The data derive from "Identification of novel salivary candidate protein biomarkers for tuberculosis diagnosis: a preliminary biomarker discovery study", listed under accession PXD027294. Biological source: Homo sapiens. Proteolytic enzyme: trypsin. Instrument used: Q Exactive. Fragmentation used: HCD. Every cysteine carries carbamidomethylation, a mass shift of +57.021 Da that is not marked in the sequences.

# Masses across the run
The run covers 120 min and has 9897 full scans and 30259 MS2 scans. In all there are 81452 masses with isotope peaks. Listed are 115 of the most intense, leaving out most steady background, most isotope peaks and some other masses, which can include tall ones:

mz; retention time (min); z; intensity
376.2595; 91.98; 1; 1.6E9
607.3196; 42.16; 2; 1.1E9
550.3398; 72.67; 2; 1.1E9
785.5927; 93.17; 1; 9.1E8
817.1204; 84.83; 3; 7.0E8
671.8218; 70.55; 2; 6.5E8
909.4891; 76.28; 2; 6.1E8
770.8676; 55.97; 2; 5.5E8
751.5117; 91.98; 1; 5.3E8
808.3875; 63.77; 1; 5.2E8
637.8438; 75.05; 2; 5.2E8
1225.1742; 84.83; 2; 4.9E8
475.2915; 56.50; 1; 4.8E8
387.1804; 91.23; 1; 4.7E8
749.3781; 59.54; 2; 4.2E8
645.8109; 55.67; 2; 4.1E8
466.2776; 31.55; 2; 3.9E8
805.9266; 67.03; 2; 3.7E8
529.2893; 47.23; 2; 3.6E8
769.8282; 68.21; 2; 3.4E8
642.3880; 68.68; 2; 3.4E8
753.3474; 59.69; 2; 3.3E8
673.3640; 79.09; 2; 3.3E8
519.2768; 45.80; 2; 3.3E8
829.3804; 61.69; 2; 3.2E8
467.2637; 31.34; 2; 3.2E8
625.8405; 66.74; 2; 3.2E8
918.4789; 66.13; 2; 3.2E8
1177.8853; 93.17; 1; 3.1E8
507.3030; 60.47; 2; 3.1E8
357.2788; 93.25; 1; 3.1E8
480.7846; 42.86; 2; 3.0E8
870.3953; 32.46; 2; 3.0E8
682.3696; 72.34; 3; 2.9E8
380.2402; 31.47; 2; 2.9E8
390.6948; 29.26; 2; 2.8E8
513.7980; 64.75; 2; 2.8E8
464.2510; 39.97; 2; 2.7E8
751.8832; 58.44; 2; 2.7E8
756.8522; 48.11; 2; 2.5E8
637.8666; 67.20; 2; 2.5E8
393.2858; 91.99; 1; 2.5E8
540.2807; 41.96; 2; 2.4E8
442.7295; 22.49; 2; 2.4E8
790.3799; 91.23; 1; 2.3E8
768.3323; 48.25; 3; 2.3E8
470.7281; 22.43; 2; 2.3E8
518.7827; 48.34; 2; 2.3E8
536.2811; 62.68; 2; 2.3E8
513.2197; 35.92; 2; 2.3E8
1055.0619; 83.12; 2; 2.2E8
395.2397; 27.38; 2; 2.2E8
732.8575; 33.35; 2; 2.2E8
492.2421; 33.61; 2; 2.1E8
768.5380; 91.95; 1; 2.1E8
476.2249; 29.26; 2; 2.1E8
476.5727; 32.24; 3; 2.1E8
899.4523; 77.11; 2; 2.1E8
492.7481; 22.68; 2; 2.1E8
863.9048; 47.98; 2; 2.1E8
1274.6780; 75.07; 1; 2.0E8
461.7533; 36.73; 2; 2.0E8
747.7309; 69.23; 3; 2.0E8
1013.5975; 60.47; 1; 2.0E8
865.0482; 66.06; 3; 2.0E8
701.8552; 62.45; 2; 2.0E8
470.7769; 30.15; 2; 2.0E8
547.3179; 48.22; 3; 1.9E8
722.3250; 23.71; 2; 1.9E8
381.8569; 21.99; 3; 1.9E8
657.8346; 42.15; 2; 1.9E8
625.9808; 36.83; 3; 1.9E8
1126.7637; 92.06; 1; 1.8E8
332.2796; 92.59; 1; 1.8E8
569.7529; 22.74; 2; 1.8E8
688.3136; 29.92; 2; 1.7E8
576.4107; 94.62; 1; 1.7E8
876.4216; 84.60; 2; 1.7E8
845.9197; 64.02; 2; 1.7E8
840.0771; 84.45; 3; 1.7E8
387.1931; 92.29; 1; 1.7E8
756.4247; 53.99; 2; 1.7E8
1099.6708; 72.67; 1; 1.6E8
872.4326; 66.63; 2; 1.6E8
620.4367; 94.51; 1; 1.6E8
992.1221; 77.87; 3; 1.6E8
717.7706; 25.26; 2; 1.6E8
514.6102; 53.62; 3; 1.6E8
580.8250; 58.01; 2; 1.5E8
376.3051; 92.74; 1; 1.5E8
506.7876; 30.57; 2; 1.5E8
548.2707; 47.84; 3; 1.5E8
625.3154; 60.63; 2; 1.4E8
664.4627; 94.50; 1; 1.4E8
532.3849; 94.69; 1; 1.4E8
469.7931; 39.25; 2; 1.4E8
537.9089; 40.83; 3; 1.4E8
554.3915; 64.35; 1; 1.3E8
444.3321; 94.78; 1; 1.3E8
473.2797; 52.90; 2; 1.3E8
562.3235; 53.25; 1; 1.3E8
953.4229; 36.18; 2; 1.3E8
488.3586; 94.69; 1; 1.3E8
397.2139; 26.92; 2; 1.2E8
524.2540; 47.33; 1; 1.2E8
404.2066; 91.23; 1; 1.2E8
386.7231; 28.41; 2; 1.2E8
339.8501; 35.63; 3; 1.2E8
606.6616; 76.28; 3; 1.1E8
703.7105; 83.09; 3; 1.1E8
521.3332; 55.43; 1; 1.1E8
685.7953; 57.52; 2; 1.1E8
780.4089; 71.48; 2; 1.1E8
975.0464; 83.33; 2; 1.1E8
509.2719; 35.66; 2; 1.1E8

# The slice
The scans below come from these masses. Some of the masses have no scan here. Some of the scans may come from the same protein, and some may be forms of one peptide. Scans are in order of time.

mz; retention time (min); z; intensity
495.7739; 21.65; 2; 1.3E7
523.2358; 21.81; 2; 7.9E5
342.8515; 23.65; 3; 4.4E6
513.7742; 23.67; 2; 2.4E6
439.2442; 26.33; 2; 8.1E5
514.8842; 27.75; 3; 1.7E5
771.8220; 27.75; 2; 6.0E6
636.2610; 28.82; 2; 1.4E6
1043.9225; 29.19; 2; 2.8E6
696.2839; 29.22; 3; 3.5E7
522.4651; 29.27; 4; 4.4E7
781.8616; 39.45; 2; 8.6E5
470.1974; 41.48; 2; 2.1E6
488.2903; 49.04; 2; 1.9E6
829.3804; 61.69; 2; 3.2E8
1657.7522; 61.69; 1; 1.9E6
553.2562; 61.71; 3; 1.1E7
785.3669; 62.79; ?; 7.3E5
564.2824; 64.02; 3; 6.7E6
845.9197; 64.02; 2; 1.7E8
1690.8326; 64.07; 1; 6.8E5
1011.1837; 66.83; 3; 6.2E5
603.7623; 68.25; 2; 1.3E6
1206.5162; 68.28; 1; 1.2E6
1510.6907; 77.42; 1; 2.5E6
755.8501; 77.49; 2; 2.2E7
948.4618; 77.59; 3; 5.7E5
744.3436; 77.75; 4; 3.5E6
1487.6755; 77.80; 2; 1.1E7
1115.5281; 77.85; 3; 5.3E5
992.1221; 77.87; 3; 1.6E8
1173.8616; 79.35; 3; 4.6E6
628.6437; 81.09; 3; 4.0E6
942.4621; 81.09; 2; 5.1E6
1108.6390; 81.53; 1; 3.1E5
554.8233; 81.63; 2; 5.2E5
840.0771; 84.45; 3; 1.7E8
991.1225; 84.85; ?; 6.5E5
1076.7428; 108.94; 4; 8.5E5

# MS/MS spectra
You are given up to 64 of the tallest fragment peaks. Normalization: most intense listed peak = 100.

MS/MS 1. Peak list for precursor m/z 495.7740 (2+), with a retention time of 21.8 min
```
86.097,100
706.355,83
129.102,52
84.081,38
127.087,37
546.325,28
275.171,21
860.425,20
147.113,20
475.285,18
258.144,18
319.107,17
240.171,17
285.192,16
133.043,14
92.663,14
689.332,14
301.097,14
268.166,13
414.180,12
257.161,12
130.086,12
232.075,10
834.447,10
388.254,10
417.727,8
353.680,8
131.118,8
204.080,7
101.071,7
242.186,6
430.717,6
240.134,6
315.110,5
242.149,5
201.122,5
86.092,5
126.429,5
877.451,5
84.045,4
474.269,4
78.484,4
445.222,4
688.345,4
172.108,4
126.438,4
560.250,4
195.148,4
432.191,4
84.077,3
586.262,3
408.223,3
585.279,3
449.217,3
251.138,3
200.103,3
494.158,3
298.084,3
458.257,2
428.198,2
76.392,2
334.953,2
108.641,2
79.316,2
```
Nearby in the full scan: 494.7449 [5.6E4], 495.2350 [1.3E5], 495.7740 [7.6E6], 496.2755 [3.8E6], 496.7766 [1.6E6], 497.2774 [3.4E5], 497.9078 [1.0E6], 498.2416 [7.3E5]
Peak assignments: 84.045 Imm-Q-NH3; 84.081 Imm-K-NH3; 86.097 Imm-L/I; 101.071 Imm-Q; 129.102 y1-H2O; 130.086 y1-NH3; 133.043 Imm-C(cam); 147.113 y1; 201.122 internal-SL; 204.080 internal-CA-CO; 232.075 internal-CA; 242.149 internal-LQ; 257.161 y2-H2O; 258.144 y2-NH3; 268.166 b2-NH3; 275.171 y2; 285.192 b2; 301.097 internal-CAS-H2O; 319.107 internal-CAS; 353.680 y6++; 388.254 y3; 428.198 b3-NH3; 430.717 y7-NH3++; 432.191 internal-CASL; 445.222 b3; 458.257 y4-NH3; 475.285 y4; 546.325 y5; 585.279 b5-H2O; 586.262 b5-NH3; 688.345 y6-H2O; 689.332 y6-NH3; 706.355 y6; 860.425 y7-NH3; 877.451 y7
Candidate sequences:
1. LK(carb)CASLQK - tentative, 60%
2. (carb)-LKCASLQK - speculative, 25%

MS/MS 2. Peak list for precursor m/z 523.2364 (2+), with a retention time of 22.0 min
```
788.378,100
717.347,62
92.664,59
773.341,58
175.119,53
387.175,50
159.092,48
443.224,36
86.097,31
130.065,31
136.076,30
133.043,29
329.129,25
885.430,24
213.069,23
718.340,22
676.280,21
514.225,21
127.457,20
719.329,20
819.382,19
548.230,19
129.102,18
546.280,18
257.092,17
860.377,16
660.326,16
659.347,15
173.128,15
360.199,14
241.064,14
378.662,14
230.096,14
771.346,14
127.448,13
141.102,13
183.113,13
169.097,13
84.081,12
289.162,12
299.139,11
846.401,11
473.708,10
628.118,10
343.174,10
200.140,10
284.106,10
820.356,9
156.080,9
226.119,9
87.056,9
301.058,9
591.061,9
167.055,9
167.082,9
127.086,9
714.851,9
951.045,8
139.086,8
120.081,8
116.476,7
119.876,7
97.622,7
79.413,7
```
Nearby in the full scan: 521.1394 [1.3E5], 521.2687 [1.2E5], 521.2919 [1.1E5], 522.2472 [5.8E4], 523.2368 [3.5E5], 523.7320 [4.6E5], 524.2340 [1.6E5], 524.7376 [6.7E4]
Peak assignments: 87.056 Imm-N; 133.043 a1; 159.092 Imm-W; 175.119 y1; 226.119 internal-PAG; 230.096 a2; 289.162 y2; 329.129 b3; 343.174 y3-NH3; 360.199 y3; 443.224 y8++; 514.225 precursor-H2O++; 546.280 y4; 660.326 y5; 717.347 y6; 771.346 y7-NH3; 788.378 y7; 885.430 y8
Candidate sequences:
1. CPAGNWANR - firm, 99%

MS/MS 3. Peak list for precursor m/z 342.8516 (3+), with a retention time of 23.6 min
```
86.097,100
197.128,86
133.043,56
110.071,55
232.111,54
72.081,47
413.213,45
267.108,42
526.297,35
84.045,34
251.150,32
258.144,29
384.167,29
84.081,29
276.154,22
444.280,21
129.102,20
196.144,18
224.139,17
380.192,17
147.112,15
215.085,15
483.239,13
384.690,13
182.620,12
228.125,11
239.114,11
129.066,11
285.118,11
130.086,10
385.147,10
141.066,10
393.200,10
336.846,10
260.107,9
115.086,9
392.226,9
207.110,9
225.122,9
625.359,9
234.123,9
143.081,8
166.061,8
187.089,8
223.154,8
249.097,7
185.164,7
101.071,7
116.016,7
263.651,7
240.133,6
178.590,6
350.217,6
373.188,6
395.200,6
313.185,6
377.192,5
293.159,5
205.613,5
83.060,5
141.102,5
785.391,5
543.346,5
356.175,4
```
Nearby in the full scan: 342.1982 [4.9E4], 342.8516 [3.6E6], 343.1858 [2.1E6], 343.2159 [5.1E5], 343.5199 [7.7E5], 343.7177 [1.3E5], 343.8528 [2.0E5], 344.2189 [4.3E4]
Peak assignments: 72.081 Imm-V; 84.045 Imm-E-H2O; 84.081 Imm-K-NH3; 86.097 Imm-L/I; 101.071 a1; 110.071 Imm-H; 129.102 y1-H2O; 130.086 y1-NH3; 133.043 Imm-C(cam); 147.112 y1; 207.110 y3++; 223.154 internal-LH-CO; 224.139 b2-H2O; 225.122 b2-NH3; 232.111 internal-CV-CO; 239.114 internal-HE-CO; 249.097 internal-HE-H2O; 251.150 internal-LH; 258.144 y2-H2O; 260.107 internal-CV; 263.651 y4++; 267.108 internal-HE; 276.154 y2; 313.185 y5++; 336.846 precursor-H2O+++; 350.217 internal-VLH; 373.188 internal-LCV; 380.192 internal-LHE; 384.167 b3-H2O; 384.690 y6-NH3++; 385.147 b3-NH3; 393.200 y6++; 395.200 y3-H2O; 413.213 y3; 483.239 b4-H2O; 526.297 y4; 625.359 y5; 785.391 y6
Candidate sequences:
1. QLCVLHEK - firm, 99%

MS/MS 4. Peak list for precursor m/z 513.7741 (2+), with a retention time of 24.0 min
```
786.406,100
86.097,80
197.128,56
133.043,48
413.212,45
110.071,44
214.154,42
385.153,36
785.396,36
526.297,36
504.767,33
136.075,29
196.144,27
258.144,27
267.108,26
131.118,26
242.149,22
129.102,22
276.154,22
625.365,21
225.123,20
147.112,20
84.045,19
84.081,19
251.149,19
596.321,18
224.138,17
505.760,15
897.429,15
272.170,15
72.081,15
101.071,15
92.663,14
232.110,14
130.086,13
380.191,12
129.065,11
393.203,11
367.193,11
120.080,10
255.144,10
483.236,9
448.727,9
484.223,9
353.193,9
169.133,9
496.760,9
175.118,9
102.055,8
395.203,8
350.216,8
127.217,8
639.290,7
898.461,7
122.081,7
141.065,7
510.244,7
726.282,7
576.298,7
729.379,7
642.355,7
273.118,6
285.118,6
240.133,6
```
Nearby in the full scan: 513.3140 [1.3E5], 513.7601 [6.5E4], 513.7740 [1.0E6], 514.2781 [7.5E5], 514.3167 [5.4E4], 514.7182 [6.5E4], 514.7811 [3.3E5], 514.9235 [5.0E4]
Same neutral mass as scan 3, at another charge and at about the same time. Shared peaks include scan 3's y1, y2, y3, y4, y5, y6 and y6++.
Peak assignments: 72.081 Imm-V; 84.045 Imm-E-H2O; 84.081 Imm-K-NH3; 86.097 Imm-L/I; 101.071 a1; 102.055 Imm-E; 110.071 Imm-H; 129.102 y1-H2O; 130.086 y1-NH3; 133.043 Imm-C(cam); 147.112 y1; 214.154 a2; 224.138 b2-H2O; 225.123 b2-NH3; 242.149 b2; 251.149 internal-LH; 258.144 y2-H2O; 267.108 internal-HE; 276.154 y2; 350.216 internal-VLH; 367.193 b6-H2O++; 380.191 internal-LHE; 385.153 b3-NH3; 393.203 y6++; 395.203 y3-H2O; 413.212 y3; 483.236 b4-H2O; 484.223 b4-NH3; 504.767 precursor-H2O++; 510.244 internal-CVLH; 526.297 y4; 596.321 b5-H2O; 625.365 y5; 785.396 y6
Candidate sequences:
1. QLCVLHEK - firm, 99%

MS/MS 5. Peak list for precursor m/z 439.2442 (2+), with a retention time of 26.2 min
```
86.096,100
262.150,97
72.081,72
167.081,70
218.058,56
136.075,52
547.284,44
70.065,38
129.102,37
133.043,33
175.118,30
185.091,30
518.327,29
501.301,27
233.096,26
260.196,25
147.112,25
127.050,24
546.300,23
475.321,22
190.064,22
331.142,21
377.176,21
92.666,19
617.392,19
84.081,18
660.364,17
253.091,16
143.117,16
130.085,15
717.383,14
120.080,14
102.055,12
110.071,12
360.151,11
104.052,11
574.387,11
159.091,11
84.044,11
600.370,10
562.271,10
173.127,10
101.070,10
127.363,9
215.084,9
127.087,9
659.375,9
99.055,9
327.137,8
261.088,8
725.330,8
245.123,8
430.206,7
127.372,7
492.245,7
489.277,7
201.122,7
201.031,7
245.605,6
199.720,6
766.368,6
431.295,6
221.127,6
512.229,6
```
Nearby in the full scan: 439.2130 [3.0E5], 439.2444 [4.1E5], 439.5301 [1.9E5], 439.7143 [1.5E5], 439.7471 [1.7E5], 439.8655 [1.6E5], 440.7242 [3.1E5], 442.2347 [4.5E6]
Peak assignments: 72.081 Imm-V; 84.044 Imm-E-H2O; 84.081 Imm-K-NH3; 86.096 Imm-L/I; 102.055 a1; 104.052 Imm-M; 129.102 y1-H2O; 130.085 y1-NH3; 147.112 y1; 233.096 a2; 260.196 y2; 261.088 b2; 360.151 b3; 431.295 y3; 501.301 y4-NH3; 518.327 y4; 600.370 y5-NH3; 617.392 y5
Candidate sequences:
1. EMVSK(carb)LK - good, 90%

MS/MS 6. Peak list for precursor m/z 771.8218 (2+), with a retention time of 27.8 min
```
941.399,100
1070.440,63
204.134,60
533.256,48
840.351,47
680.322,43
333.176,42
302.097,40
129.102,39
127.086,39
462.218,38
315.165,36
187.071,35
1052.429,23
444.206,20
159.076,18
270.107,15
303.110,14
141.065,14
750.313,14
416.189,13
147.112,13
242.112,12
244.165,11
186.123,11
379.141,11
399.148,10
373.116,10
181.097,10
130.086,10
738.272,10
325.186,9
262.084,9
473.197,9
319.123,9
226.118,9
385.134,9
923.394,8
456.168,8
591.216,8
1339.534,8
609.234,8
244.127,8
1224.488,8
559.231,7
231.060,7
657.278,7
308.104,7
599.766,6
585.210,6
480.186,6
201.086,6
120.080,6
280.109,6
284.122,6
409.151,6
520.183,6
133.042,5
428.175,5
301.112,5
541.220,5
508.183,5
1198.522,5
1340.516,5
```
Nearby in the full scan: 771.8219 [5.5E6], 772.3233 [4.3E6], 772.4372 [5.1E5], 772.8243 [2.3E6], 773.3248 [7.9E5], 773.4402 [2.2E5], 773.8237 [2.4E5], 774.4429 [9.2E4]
Peak assignments: 120.080 Imm-F; 129.102 y1-H2O; 130.086 y1-NH3; 133.042 Imm-C(cam); 147.112 y1; 159.076 a2; 186.123 y2-H2O; 187.071 b2; 201.086 internal-AE; 204.134 y2; 231.060 internal-DD; 262.084 internal-TC; 280.109 internal-CF-CO; 302.097 b3; 308.104 internal-CF; 315.165 y3-H2O; 333.176 y3; 379.141 internal-CFA; 409.151 internal-TCF; 444.206 y4-H2O; 456.168 b4-NH3; 462.218 y4; 473.197 b4; 480.186 internal-TCFA; 508.183 internal-CFAE; 533.256 y5; 541.220 b9++; 585.210 b5-NH3; 680.322 y6; 840.351 y7; 923.394 y8-H2O; 941.399 y8; 1052.429 y9-H2O; 1070.440 y9
Candidate sequences:
1. ADDK(carb)ETCFAEEGK - good, 90%

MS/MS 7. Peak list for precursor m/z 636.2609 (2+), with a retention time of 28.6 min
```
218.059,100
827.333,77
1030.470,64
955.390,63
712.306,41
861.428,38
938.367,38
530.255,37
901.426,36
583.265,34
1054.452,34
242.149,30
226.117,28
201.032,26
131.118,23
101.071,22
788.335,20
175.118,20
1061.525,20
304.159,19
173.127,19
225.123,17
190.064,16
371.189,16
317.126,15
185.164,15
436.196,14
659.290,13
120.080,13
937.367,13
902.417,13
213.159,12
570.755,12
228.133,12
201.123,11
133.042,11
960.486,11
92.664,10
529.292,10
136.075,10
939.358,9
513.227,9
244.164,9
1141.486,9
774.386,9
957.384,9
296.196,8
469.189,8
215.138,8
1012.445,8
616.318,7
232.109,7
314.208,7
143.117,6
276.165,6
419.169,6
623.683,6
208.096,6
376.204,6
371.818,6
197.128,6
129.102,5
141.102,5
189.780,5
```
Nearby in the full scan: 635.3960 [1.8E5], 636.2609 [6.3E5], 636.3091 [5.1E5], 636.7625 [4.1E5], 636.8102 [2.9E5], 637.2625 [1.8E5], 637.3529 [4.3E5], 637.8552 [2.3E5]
Peak assignments: 101.071 Imm-Q; 120.080 Imm-F; 133.042 Imm-C(cam); 175.118 y1; 190.064 a2; 218.059 b2; 228.133 internal-VQ; 276.165 y2; 317.126 b3; 419.169 y3-NH3; 436.196 y3; 469.189 y7-H2O++; 583.265 y4; 712.306 y5; 827.333 y6; 938.367 y7-NH3; 955.390 y7; 1054.452 y8
Candidate sequences:
1. GCVQDEFCTR - firm, 99%
Apparently also in the isolation window: IQELEEPEER/2 at m/z 636.31, with 242.149 b2; 304.159 y2; 371.189 b3; 530.255 y4; 788.335 y6; 901.426 y7; 1030.470 y8

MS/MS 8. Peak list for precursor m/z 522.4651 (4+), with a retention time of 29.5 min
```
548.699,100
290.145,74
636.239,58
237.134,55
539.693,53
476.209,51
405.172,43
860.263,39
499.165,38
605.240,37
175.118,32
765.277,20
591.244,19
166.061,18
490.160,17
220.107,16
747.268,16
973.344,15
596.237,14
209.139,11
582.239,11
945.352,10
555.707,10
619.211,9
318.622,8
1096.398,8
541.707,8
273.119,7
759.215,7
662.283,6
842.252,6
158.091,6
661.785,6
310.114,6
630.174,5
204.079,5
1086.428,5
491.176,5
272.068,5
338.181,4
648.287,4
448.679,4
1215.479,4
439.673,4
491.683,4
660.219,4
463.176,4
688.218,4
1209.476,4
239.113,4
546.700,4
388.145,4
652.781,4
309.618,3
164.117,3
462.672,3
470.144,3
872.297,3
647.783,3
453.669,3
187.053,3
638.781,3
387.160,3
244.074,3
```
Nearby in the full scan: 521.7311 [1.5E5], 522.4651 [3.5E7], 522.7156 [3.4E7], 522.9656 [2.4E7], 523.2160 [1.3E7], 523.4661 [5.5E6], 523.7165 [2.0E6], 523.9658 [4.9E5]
Peak assignments: 158.091 y1-NH3; 175.118 y1; 209.139 a2; 237.134 b2; 239.113 internal-HT; 273.119 y2-NH3; 290.145 y2; 309.618 y5-H2O++; 310.114 internal-HGD; 318.622 y5++; 338.181 b3; 387.160 y3-H2O; 388.145 y3-NH3; 405.172 y3; 453.669 b7-H2O++; 462.672 b7++; 470.144 internal-CHGD; 476.209 y4; 539.693 b9-H2O++; 548.699 b9++; 596.237 b10-H2O++; 605.240 b10++; 619.211 y5-NH3; 636.239 y5; 652.781 b11-H2O++; 661.785 b11++; 662.283 b11++ M+1; 747.268 y6-H2O; 765.277 y6; 1096.398 b9; 1209.476 b10
Candidate sequences:
1. VHTECCHGDLLECADDR - firm, 99%

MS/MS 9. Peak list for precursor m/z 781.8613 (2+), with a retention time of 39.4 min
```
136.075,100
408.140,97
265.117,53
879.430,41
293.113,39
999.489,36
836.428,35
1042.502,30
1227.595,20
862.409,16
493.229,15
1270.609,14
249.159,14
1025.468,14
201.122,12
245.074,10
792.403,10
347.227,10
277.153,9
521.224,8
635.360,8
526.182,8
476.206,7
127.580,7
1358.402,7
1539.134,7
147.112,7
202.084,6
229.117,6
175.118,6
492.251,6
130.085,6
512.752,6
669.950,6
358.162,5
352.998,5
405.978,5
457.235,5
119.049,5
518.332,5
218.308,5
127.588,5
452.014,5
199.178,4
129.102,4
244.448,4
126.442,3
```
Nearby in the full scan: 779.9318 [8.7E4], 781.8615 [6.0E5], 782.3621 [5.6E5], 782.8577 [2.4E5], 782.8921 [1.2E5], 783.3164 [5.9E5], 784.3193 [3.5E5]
Peak assignments: 129.102 y1-H2O; 130.085 y1-NH3; 136.075 Imm-Y; 147.112 y1; 201.122 internal-SL; 202.084 internal-SN; 229.117 internal-DL; 249.159 internal-LY-CO; 265.117 a2; 277.153 internal-LY; 293.113 b2; 347.227 y3; 358.162 internal-EDL; 408.140 b3; 493.229 a4; 512.752 y8-H2O++; 518.332 y4; 521.224 b4; 792.403 y6; 862.409 y7-NH3; 879.430 y7; 1025.468 y8-NH3; 1042.502 y8; 1270.609 y10
Candidate sequences:
1. YEDLYSNCK(carb)SLK - good, 90%

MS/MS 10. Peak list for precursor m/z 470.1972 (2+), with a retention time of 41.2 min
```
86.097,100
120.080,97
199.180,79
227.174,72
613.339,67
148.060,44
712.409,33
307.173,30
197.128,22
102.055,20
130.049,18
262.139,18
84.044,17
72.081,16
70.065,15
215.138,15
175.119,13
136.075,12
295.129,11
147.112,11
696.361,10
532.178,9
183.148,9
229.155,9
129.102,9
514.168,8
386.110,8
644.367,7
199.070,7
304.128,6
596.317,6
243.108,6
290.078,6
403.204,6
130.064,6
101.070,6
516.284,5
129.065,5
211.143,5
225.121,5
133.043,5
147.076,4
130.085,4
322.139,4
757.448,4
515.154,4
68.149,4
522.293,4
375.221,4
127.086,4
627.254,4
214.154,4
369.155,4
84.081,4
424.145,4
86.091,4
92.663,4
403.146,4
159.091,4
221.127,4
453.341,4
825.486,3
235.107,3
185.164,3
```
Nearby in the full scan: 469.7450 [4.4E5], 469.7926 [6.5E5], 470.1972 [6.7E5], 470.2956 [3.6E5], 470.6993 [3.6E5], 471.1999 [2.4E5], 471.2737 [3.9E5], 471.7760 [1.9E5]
Peak assignments: 84.044 Imm-E-H2O; 86.097 Imm-L/I; 101.070 a1; 102.055 Imm-E; 120.080 Imm-F; 130.049 y1-H2O; 133.043 Imm-C(cam); 148.060 y1; 243.108 b2; 295.129 y2; 386.110 b3-NH3; 403.146 b3; 514.168 b4-H2O; 515.154 b4-NH3; 532.178 b4; 627.254 b5-H2O
Candidate sequences:
1. QNCELFE - good, 95%

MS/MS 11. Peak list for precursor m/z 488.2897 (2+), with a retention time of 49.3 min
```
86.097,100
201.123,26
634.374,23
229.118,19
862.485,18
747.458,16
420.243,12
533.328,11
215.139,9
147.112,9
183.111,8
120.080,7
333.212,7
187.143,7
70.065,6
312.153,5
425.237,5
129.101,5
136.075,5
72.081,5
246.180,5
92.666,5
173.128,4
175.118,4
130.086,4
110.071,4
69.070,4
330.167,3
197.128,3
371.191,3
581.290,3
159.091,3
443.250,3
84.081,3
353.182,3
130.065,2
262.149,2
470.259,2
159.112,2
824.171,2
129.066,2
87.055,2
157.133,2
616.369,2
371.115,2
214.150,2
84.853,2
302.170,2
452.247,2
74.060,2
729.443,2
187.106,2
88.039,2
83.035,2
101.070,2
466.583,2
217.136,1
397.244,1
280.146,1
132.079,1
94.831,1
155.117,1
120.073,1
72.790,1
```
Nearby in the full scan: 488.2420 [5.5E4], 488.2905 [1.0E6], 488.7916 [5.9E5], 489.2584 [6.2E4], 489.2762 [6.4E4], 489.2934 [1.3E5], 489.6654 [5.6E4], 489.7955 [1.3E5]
Peak assignments: 72.081 Imm-V; 74.060 Imm-T; 84.081 Imm-K-NH3; 86.097 Imm-L/I; 88.039 Imm-D; 129.101 y1-H2O; 130.086 y1-NH3; 147.112 y1; 159.112 internal-SV-CO; 187.106 internal-SV; 187.143 internal-IT-CO; 197.128 internal-IT-H2O; 201.123 a2; 215.139 internal-IT; 229.118 b2; 246.180 y2; 302.170 internal-TLS; 312.153 internal-DIT-H2O; 330.167 internal-DIT; 333.212 y3; 420.243 y4; 425.237 b4-H2O; 443.250 b4; 533.328 y5; 616.369 y6-H2O; 634.374 y6; 729.443 y7-H2O; 747.458 y7; 862.485 y8
Candidate sequences:
1. IDITLSSVK - firm, 99%

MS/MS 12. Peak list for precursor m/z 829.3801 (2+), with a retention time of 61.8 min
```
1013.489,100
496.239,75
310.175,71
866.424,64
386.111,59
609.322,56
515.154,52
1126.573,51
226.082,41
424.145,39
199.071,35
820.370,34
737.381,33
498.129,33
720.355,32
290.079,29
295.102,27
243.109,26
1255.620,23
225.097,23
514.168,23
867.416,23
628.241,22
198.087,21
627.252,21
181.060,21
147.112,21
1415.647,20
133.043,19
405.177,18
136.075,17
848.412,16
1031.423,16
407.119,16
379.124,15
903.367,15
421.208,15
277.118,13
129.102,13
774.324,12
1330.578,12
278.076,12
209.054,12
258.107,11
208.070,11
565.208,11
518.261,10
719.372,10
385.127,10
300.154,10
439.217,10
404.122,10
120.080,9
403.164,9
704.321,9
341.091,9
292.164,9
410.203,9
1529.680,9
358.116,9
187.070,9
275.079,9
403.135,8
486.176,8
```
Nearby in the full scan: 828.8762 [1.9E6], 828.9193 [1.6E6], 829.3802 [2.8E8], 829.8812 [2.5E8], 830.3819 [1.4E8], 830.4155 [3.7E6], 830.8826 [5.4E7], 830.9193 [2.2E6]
Relative to scan 10, this peptide measures about 718.37 Da heavier. The peaks in common include scan 10's b2. Shifted by that mass: scan 10's y1 to 866.424 (y7 here), y2 to 1013.489 (y8 here).
Peak assignments: 120.080 Imm-F; 129.102 y1-H2O; 133.043 Imm-C(cam); 136.075 Imm-Y; 147.112 y1; 187.070 internal-GE; 225.097 b2-H2O; 226.082 b2-NH3; 243.109 b2; 258.107 internal-EQ; 275.079 internal-NC; 277.118 internal-FE; 290.079 internal-CE; 292.164 y2-H2O; 300.154 internal-LGE; 310.175 y2; 385.127 b3-H2O; 386.111 b3-NH3; 403.135 b3; 403.164 internal-CEL; 404.122 internal-NCE; 405.177 internal-FEQ; 421.208 y3-H2O; 439.217 y3; 496.239 y4; 514.168 b4-H2O; 515.154 b4-NH3; 518.261 internal-LFEQ; 609.322 y5; 627.252 b5-H2O; 628.241 b5-NH3; 719.372 y6-H2O; 720.355 y6-NH3; 737.381 y6; 774.324 b6-H2O; 820.370 precursor-H2O++; 848.412 y7-H2O; 866.424 y7; 903.367 b7-H2O; 1013.489 y8; 1031.423 b8-H2O; 1126.573 y9; 1255.620 y10; 1330.578 b11-H2O; 1415.647 y11; 1529.680 y12
Candidate sequences:
1. QNCELFEQLGEYK - firm, 99%

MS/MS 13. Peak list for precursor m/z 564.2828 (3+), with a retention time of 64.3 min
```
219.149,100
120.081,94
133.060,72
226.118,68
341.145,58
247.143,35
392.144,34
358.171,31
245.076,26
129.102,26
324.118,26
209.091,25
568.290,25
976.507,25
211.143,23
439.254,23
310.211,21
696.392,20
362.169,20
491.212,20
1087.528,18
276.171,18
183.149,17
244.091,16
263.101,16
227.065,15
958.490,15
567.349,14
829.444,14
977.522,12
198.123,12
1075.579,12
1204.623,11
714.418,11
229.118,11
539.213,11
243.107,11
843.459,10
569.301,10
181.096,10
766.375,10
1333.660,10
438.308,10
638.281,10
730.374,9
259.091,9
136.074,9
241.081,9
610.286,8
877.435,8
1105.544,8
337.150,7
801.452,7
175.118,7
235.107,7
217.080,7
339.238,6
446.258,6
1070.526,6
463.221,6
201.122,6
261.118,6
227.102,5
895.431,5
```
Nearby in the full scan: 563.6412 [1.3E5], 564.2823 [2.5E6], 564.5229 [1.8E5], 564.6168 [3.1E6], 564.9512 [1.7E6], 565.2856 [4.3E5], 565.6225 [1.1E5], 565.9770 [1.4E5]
Peak assignments: 120.081 Imm-F; 133.060 y1; 183.149 internal-PL-CO; 198.123 internal-PQ-CO; 201.122 internal-VE-CO; 209.091 internal-EP-H2O; 211.143 internal-PL; 217.080 internal-DE-CO; 219.149 a2; 226.118 internal-PQ; 227.065 internal-DE-H2O; 227.102 internal-EP; 229.118 internal-VE; 235.107 internal-FD-CO; 241.081 internal-EE-H2O; 243.107 y2-H2O; 244.091 y2-NH3; 245.076 internal-DE; 247.143 b2; 259.091 internal-EE; 261.118 y2; 263.101 internal-FD; 276.171 internal-FK; 310.211 internal-PLV; 339.238 internal-KPL; 341.145 y3-NH3; 358.171 y3; 362.169 b3; 392.144 internal-FDE; 438.308 internal-KPLV; 439.254 internal-PLVE; 463.221 a4; 491.212 b4; 539.213 internal-FDEF; 610.286 a5; 638.281 b5; 766.375 b6; 976.507 b8; 1075.579 b9; 1204.623 b10; 1333.660 b11
Candidate sequences:
1. VFDEFKPLVEEPQN - firm, 99%

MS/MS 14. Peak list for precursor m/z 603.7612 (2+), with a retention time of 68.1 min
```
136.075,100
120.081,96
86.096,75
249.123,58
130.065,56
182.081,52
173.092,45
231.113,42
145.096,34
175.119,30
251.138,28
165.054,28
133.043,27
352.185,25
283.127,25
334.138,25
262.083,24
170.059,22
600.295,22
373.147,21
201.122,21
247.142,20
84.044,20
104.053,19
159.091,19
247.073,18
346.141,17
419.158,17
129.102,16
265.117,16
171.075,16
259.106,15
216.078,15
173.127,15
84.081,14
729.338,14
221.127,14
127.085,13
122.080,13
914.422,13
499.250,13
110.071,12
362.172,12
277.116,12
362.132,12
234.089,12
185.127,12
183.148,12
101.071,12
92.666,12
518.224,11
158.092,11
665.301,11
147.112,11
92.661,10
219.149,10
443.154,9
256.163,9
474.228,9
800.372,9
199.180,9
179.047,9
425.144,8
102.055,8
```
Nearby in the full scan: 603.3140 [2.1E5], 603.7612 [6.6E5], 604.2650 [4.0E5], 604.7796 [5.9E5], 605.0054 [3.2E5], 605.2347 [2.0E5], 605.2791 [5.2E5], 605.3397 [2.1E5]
Peak assignments: 104.053 Imm-M; 120.081 Imm-F; 133.043 Imm-C(cam); 136.075 Imm-Y; 145.096 a2; 173.092 b2; 182.081 y1; 265.117 y2-H2O; 283.127 y2; 346.141 internal-MDV; 362.172 internal-DVF; 419.158 b4; 425.144 y3-H2O; 443.154 y3; 518.224 b5; 665.301 b6
Candidate sequences:
1. TAMDVFVCTY - firm, 99%

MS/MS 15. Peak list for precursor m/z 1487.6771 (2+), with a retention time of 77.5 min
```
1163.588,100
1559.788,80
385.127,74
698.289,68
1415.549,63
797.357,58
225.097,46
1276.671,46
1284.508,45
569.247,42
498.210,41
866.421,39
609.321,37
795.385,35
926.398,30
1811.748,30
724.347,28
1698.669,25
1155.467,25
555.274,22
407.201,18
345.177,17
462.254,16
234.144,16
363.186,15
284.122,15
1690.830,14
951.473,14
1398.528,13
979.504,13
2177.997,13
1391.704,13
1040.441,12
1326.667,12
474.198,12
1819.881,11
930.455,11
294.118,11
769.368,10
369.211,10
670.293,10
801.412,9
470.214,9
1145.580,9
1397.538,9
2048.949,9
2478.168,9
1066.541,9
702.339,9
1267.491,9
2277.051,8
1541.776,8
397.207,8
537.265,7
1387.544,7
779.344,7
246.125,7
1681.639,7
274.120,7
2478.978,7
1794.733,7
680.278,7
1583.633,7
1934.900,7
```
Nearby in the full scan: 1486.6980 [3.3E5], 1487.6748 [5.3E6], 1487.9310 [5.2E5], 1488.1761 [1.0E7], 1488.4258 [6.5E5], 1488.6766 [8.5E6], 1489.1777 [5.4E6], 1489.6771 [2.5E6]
Peak assignments: 225.097 b2; 234.144 y2; 246.125 internal-CI-CO; 274.120 internal-CI; 284.122 internal-PAD; 345.177 y3-H2O; 363.186 y3; 369.211 internal-PSLA; 385.127 b3; 397.207 internal-PADL; 462.254 y4; 470.214 a4; 474.198 internal-CIAE; 498.210 b4; 555.274 internal-PSLAAD; 569.247 b5; 609.321 y5; 670.293 a6; 680.278 b6-H2O; 698.289 b6; 724.347 y6; 769.368 a7; 779.344 b7-H2O; 795.385 y7; 797.357 b7; 866.421 y8; 926.398 b8; 979.504 y9; 1040.441 b9; 1066.541 y10; 1145.580 y11-H2O; 1155.467 b10; 1163.588 y11; 1267.491 b11-NH3; 1276.671 y12; 1284.508 b11; 1391.704 y13; 1397.538 b12-H2O; 1398.528 b12-NH3; 1415.549 b12; 1541.776 y15-H2O; 1559.788 y15; 1583.633 b14; 1681.639 b15-NH3; 1690.830 y16; 1698.669 b15; 1794.733 b16-NH3; 1811.748 b16; 1819.881 y17; 1934.900 y18; 2048.949 y19; 2177.997 y20; 2277.051 y21
Candidate sequences:
1. SHCIAEVENDEMPADLPSLAADFVESK - firm, 99%

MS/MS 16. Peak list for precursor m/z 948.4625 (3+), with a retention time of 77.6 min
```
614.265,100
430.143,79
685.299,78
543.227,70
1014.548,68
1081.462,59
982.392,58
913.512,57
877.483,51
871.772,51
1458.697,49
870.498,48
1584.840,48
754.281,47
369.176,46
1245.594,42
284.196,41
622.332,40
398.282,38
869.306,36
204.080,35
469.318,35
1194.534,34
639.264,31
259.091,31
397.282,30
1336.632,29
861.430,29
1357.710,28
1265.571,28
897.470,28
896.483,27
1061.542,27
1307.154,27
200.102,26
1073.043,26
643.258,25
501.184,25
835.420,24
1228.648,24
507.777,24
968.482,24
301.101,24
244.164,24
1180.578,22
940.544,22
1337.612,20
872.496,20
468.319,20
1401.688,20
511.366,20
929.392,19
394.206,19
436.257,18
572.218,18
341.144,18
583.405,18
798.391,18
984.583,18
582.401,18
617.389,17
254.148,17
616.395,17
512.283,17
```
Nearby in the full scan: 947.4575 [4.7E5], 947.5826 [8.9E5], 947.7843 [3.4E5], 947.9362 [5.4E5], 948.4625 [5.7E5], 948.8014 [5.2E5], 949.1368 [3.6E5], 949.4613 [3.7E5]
Peak assignments: 204.080 a2; 507.777 y9++; 877.483 y8; 1014.548 y9; 1073.043 y20++; 1357.710 y12; 1584.840 y15
Candidate sequences:
1. CAPGVDVCTEAVGAVETIHGQFSLAVR - tentative, 60%

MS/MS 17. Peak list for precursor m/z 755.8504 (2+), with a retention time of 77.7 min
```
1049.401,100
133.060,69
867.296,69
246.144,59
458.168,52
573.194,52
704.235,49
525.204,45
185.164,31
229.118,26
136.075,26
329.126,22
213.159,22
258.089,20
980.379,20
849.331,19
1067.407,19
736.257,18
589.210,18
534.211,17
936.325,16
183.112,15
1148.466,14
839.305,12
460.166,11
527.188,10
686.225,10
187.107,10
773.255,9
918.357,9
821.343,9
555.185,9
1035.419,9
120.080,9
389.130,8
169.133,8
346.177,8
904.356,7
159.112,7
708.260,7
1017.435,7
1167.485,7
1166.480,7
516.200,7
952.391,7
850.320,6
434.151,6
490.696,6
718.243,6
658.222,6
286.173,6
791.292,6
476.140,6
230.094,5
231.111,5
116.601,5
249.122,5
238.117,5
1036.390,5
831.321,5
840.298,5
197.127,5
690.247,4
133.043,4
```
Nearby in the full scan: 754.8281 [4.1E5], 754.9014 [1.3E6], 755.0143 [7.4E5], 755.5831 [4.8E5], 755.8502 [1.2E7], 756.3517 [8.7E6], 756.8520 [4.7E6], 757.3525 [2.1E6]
Peak assignments: 133.043 Imm-C(cam); 133.060 y1; 136.075 Imm-Y; 159.112 internal-SV-CO; 185.164 internal-VL-CO; 187.107 internal-SV; 213.159 internal-VL; 229.118 y2-NH3; 230.094 internal-PC-CO; 246.144 y2; 258.089 internal-PC; 286.173 internal-SVV; 329.126 internal-PCA; 389.130 b3; 458.168 internal-PCAE; 460.166 b4; 476.140 internal-CAED; 573.194 internal-PCAED; 589.210 b5; 686.225 b6-H2O; 704.235 b6; 736.257 internal-PCAEDY; 839.305 a7; 867.296 b7; 952.391 a8; 980.379 b8; 1049.401 b9-H2O; 1067.407 b9; 1148.466 b10-H2O; 1166.480 b10; 1167.485 b10 M+1
Candidate sequences:
1. MPCAEDYLSVVLN - firm, 98%

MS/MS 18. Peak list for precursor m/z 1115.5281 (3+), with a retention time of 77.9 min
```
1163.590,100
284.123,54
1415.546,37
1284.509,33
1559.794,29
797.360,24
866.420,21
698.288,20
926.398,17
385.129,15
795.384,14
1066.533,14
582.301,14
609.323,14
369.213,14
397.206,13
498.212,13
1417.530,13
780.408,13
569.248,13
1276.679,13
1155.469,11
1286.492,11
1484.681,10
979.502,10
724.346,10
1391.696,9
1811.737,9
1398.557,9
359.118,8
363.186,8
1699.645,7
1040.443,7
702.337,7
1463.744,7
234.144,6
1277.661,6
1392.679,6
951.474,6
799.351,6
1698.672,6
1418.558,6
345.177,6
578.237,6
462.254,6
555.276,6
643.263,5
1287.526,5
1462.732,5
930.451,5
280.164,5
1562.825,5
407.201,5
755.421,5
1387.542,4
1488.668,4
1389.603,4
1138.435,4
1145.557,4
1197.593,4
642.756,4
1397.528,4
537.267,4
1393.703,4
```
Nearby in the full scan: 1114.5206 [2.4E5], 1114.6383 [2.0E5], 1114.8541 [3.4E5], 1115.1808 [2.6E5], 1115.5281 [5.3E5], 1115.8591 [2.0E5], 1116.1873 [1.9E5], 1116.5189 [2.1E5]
Compared with scan 15, the neutral mass is about 370.22 Da heavier. Shared peaks include scan 15's y7, y8, y9, y10, y11, y12, y13 and y15.
Peak assignments: 234.144 y2; 284.123 internal-PAD; 345.177 y3-H2O; 359.118 internal-END; 363.186 y3; 369.213 internal-PSLA; 385.129 internal-SHC; 397.206 internal-PADL; 462.254 y4; 498.212 internal-SHCI; 555.276 internal-PSLAAD; 582.301 y11++; 609.323 y5; 724.346 y6; 780.408 y15++; 795.384 y7; 866.420 y8; 979.502 y9; 1066.533 y10; 1163.590 y11; 1276.679 y12; 1391.696 y13; 1462.732 y14; 1463.744 y14 M+1; 1559.794 y15
Candidate sequences:
1. LEKSHCIAEVENDEMPADLPSLAADFVESK - good, 90%

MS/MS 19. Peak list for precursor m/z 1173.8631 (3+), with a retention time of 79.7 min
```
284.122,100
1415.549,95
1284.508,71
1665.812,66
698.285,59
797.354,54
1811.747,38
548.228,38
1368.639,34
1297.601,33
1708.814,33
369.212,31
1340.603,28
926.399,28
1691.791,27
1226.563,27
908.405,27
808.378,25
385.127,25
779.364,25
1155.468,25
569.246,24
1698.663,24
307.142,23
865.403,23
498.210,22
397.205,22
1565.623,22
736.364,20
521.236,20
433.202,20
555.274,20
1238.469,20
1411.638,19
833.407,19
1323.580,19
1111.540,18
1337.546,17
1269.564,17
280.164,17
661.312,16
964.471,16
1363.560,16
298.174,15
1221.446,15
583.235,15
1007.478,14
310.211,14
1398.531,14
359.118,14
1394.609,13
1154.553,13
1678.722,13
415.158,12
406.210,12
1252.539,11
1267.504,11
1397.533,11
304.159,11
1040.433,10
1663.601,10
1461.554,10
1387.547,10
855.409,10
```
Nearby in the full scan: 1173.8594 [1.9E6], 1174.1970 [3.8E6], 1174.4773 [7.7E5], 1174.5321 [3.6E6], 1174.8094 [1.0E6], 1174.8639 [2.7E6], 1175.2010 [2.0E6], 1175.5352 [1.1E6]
Peak assignments: none made
Candidate sequences: no reliable match

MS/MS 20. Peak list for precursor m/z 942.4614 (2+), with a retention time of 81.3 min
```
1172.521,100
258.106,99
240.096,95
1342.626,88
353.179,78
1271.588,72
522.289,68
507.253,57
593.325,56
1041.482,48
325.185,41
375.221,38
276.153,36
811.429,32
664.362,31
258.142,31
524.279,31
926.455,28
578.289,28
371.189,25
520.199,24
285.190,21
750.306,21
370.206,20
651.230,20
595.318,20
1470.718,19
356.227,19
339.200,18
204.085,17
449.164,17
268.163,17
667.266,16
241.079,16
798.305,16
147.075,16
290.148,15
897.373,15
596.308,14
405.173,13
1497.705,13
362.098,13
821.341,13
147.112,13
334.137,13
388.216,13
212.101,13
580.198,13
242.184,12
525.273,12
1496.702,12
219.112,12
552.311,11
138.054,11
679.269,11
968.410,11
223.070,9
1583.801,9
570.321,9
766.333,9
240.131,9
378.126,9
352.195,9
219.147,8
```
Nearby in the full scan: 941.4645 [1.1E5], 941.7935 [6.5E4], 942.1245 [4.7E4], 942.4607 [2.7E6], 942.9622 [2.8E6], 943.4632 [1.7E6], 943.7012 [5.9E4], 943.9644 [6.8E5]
Peak assignments: 147.112 y1; 219.112 internal-FA; 240.096 b2-H2O; 241.079 b2-NH3; 258.106 b2; 258.142 y2-H2O; 276.153 y2; 285.190 internal-LK(carb); 290.148 internal-FAA; 334.137 internal-DFA; 353.179 b3-H2O; 356.227 internal-LK(carb)A; 362.098 internal-MDD; 371.189 b3; 375.221 y3; 378.126 internal-DDF; 405.173 internal-DFAA; 449.164 internal-DDFA; 522.289 y4; 524.279 b4-H2O; 593.325 y5; 595.318 b5-H2O; 664.362 y6; 811.429 y7; 926.455 y8; 1041.482 y9; 1172.521 y10; 1271.588 y11; 1342.626 y12; 1496.702 y13-NH3; 1497.705 y13-NH3 M+1
Candidate sequences:
1. EQLK(carb)AVMDDFAAFVEK - good, 90%

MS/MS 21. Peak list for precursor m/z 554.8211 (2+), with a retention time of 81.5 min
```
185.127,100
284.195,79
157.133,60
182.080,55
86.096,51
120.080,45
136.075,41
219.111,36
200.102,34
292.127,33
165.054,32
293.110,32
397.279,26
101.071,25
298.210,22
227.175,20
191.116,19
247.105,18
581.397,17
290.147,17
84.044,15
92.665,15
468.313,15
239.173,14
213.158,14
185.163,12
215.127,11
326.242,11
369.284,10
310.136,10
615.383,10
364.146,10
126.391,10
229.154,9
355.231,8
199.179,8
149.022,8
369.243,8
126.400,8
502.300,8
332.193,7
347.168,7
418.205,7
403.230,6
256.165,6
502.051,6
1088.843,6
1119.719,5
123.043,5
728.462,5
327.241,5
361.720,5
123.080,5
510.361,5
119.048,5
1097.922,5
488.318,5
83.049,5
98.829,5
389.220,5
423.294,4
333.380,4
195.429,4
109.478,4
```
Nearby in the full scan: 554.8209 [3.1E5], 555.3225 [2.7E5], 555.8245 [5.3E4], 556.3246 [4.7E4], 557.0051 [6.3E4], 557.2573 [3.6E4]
Peak assignments: 84.044 Imm-Q-NH3; 86.096 Imm-L/I; 101.071 Imm-Q; 120.080 Imm-F; 136.075 Imm-Y; 157.133 a2; 182.080 y1; 185.127 b2; 185.163 internal-LV-CO; 191.116 internal-AF-CO; 199.179 internal-LI-CO; 200.102 internal-AQ; 213.158 internal-LV; 219.111 internal-AF; 227.175 internal-LI; 284.195 b3; 290.147 internal-AFA; 292.127 y2-H2O; 293.110 y2-NH3; 298.210 internal-LIA; 310.136 y2; 326.242 internal-LVL; 332.193 internal-IAF; 347.168 internal-FAQ; 364.146 y3-NH3; 369.284 a4; 397.279 b4; 403.230 internal-IAFA; 418.205 internal-AFAQ; 510.361 b5; 581.397 b6; 728.462 b7
Candidate sequences:
1. ALVLIAFAQY - firm, 99%

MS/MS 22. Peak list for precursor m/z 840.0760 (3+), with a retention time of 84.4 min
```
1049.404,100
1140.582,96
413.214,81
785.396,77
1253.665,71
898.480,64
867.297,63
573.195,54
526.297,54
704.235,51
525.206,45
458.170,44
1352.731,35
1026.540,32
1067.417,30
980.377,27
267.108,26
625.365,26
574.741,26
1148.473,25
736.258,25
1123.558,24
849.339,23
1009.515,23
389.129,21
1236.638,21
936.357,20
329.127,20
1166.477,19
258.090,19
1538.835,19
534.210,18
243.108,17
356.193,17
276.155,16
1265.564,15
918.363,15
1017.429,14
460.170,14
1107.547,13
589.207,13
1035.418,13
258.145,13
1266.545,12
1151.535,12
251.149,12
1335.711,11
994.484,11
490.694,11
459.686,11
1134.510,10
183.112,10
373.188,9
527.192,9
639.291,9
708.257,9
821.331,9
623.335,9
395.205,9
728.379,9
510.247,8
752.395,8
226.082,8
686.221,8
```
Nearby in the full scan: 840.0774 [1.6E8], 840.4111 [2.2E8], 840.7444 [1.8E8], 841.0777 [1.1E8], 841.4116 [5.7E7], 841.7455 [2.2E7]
Against scan 4, the neutral mass is about 1491.67 Da heavier. Recurring here: that scan's y2, y3, y4, y5 and y6.
Peak assignments: 243.108 internal-NQ; 251.149 internal-LH; 258.145 y2-H2O; 267.108 internal-HE; 276.155 y2; 356.193 internal-LNQ; 373.188 internal-LCV; 389.129 b3; 395.205 y3-H2O; 413.214 y3; 460.170 b4; 510.247 internal-CVLH; 526.297 y4; 589.207 b5; 625.365 y5; 686.221 b6-H2O; 704.235 b6; 785.396 y6; 867.297 b7; 898.480 y7; 980.377 b8; 1009.515 y8-NH3; 1026.540 y8; 1049.404 b9-H2O; 1067.417 b9; 1123.558 y9-NH3; 1140.582 y9; 1148.473 b10-H2O; 1166.477 b10; 1236.638 y10-NH3; 1253.665 y10; 1265.564 b11; 1335.711 y11-NH3; 1352.731 y11; 1538.835 y13
Candidate sequences:
1. PMCAEDYLSVVLNQLCVLHEK - tentative, 60%
2. MPCAEDYLSVVLNQLCVLHEK - speculative, 15%

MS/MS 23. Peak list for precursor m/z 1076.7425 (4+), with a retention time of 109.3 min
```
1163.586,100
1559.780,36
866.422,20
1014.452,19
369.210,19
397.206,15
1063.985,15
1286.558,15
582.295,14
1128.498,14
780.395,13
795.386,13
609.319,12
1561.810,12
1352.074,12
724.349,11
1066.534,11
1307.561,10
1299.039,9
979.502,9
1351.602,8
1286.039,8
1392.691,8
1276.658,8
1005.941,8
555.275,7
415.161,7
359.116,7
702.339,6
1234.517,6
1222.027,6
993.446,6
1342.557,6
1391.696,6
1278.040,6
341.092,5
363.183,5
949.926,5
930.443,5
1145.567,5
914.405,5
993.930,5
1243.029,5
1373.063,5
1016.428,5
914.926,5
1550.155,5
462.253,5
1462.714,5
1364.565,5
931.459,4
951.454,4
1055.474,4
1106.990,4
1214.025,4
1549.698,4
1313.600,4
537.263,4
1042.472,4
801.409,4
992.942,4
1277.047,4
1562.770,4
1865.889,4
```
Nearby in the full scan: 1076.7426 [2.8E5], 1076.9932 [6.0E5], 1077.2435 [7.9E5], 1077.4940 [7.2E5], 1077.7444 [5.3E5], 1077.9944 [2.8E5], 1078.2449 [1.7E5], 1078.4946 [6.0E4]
Against scan 18, this peptide measures about 959.38 Da heavier. Shared peaks include scan 18's y10, y11, y11++, y12, y13, y14, y15 and y15++.
Peak assignments: 359.116 internal-END; 363.183 y3; 369.210 internal-PSLA; 397.206 internal-PADL; 415.161 internal-MPAD; 462.253 y4; 555.275 internal-PSLAAD; 582.295 y11++; 609.319 y5; 724.349 y6; 780.395 y15++; 795.386 y7; 866.422 y8; 914.405 b14++; 949.926 b15++; 979.502 y9; 1005.941 b16-NH3++; 1014.452 b16++; 1063.985 b17++; 1066.534 y10; 1128.498 b18++; 1145.567 y11-H2O; 1163.586 y11; 1234.517 b20-NH3++; 1243.029 b20++; 1276.658 y12; 1299.039 b21-NH3++; 1307.561 b21++; 1364.565 b22-NH3++; 1373.063 b22++; 1391.696 y13; 1392.691 y13 M+1; 1462.714 y14; 1559.780 y15
Candidate sequences:
1. ECCEK(carb)PLLEKSHCIAEVENDEMPADLPSLAADFVESK - fair, 65%
2. ECCEKPLLEK(carb)SHCIAEVENDEMPADLPSLAADFVESK - speculative, 20%

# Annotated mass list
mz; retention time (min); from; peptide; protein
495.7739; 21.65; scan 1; LK(carb)CASLQK (site uncertain); ALB
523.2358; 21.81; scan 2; CPAGNWANR; CRISP3
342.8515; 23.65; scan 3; QLCVLHEK; ALB
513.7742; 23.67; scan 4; QLCVLHEK; ALB
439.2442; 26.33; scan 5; EMVSK(carb)LK; PGD
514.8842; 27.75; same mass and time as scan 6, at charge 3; ADDK(carb)ETCFAEEGK; ALB
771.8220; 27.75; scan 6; ADDK(carb)ETCFAEEGK; ALB
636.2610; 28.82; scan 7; GCVQDEFCTR; LYPD3
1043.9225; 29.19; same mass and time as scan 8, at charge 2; VHTECCHGDLLECADDR; ALB
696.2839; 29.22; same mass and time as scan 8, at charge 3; VHTECCHGDLLECADDR; ALB
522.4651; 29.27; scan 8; VHTECCHGDLLECADDR; ALB
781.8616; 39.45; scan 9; YEDLYSNCK(carb)SLK; CRISP3
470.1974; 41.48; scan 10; QNCELFE; ALB
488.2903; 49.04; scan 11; IDITLSSVK; LGALS3BP
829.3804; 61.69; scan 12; QNCELFEQLGEYK; ALB
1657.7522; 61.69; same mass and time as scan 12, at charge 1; QNCELFEQLGEYK; ALB
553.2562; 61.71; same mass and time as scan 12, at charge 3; QNCELFEQLGEYK; ALB
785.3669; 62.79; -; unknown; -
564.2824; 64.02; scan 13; VFDEFKPLVEEPQN; ALB
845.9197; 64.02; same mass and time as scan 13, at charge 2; VFDEFKPLVEEPQN; ALB
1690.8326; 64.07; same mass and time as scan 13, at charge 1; VFDEFKPLVEEPQN; ALB
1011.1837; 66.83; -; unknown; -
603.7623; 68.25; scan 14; TAMDVFVCTY; GC
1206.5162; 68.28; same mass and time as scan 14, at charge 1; TAMDVFVCTY; GC
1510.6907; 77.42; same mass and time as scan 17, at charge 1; MPCAEDYLSVVLN; ALB
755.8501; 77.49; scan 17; MPCAEDYLSVVLN; ALB
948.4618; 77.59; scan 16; CAPGVDVCTEAVGAVETIHGQFSLAVR (uncertain); LYPD3, if the peptide is right
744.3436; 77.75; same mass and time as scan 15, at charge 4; SHCIAEVENDEMPADLPSLAADFVESK; ALB
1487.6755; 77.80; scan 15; SHCIAEVENDEMPADLPSLAADFVESK; ALB
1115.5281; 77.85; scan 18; LEKSHCIAEVENDEMPADLPSLAADFVESK; ALB
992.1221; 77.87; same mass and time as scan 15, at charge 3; SHCIAEVENDEMPADLPSLAADFVESK; ALB
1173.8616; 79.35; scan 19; unknown; -
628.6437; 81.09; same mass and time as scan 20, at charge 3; EQLK(carb)AVMDDFAAFVEK; ALB
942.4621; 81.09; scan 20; EQLK(carb)AVMDDFAAFVEK; ALB
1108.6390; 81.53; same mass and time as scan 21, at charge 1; ALVLIAFAQY; ALB
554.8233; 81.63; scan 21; ALVLIAFAQY; ALB
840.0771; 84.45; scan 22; PMCAEDYLSVVLNQLCVLHEK (uncertain); -
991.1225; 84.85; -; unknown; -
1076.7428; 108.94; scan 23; ECCEK(carb)PLLEKSHCIAEVENDEMPADLPSLAADFVESK (site uncertain); ALB

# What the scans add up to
- Scans 1, 3, 4, 6, 8, 10, 12, 13, 15, 17, 18, 20, 21 and 23: 13 peptides of Albumin (ALB, P02768). These scans cover residues 45-54, 222-229, 265-281, 301-337, 397-410, 414-426, 470-490, 566-581 and 585-597 of its 609 residues.
- Scans 2 and 9: 2 peptides of Cysteine-rich secretory protein 3 (CRISP3, P54108). These scans cover residues 172-180 and 209-220 of its 245 residues.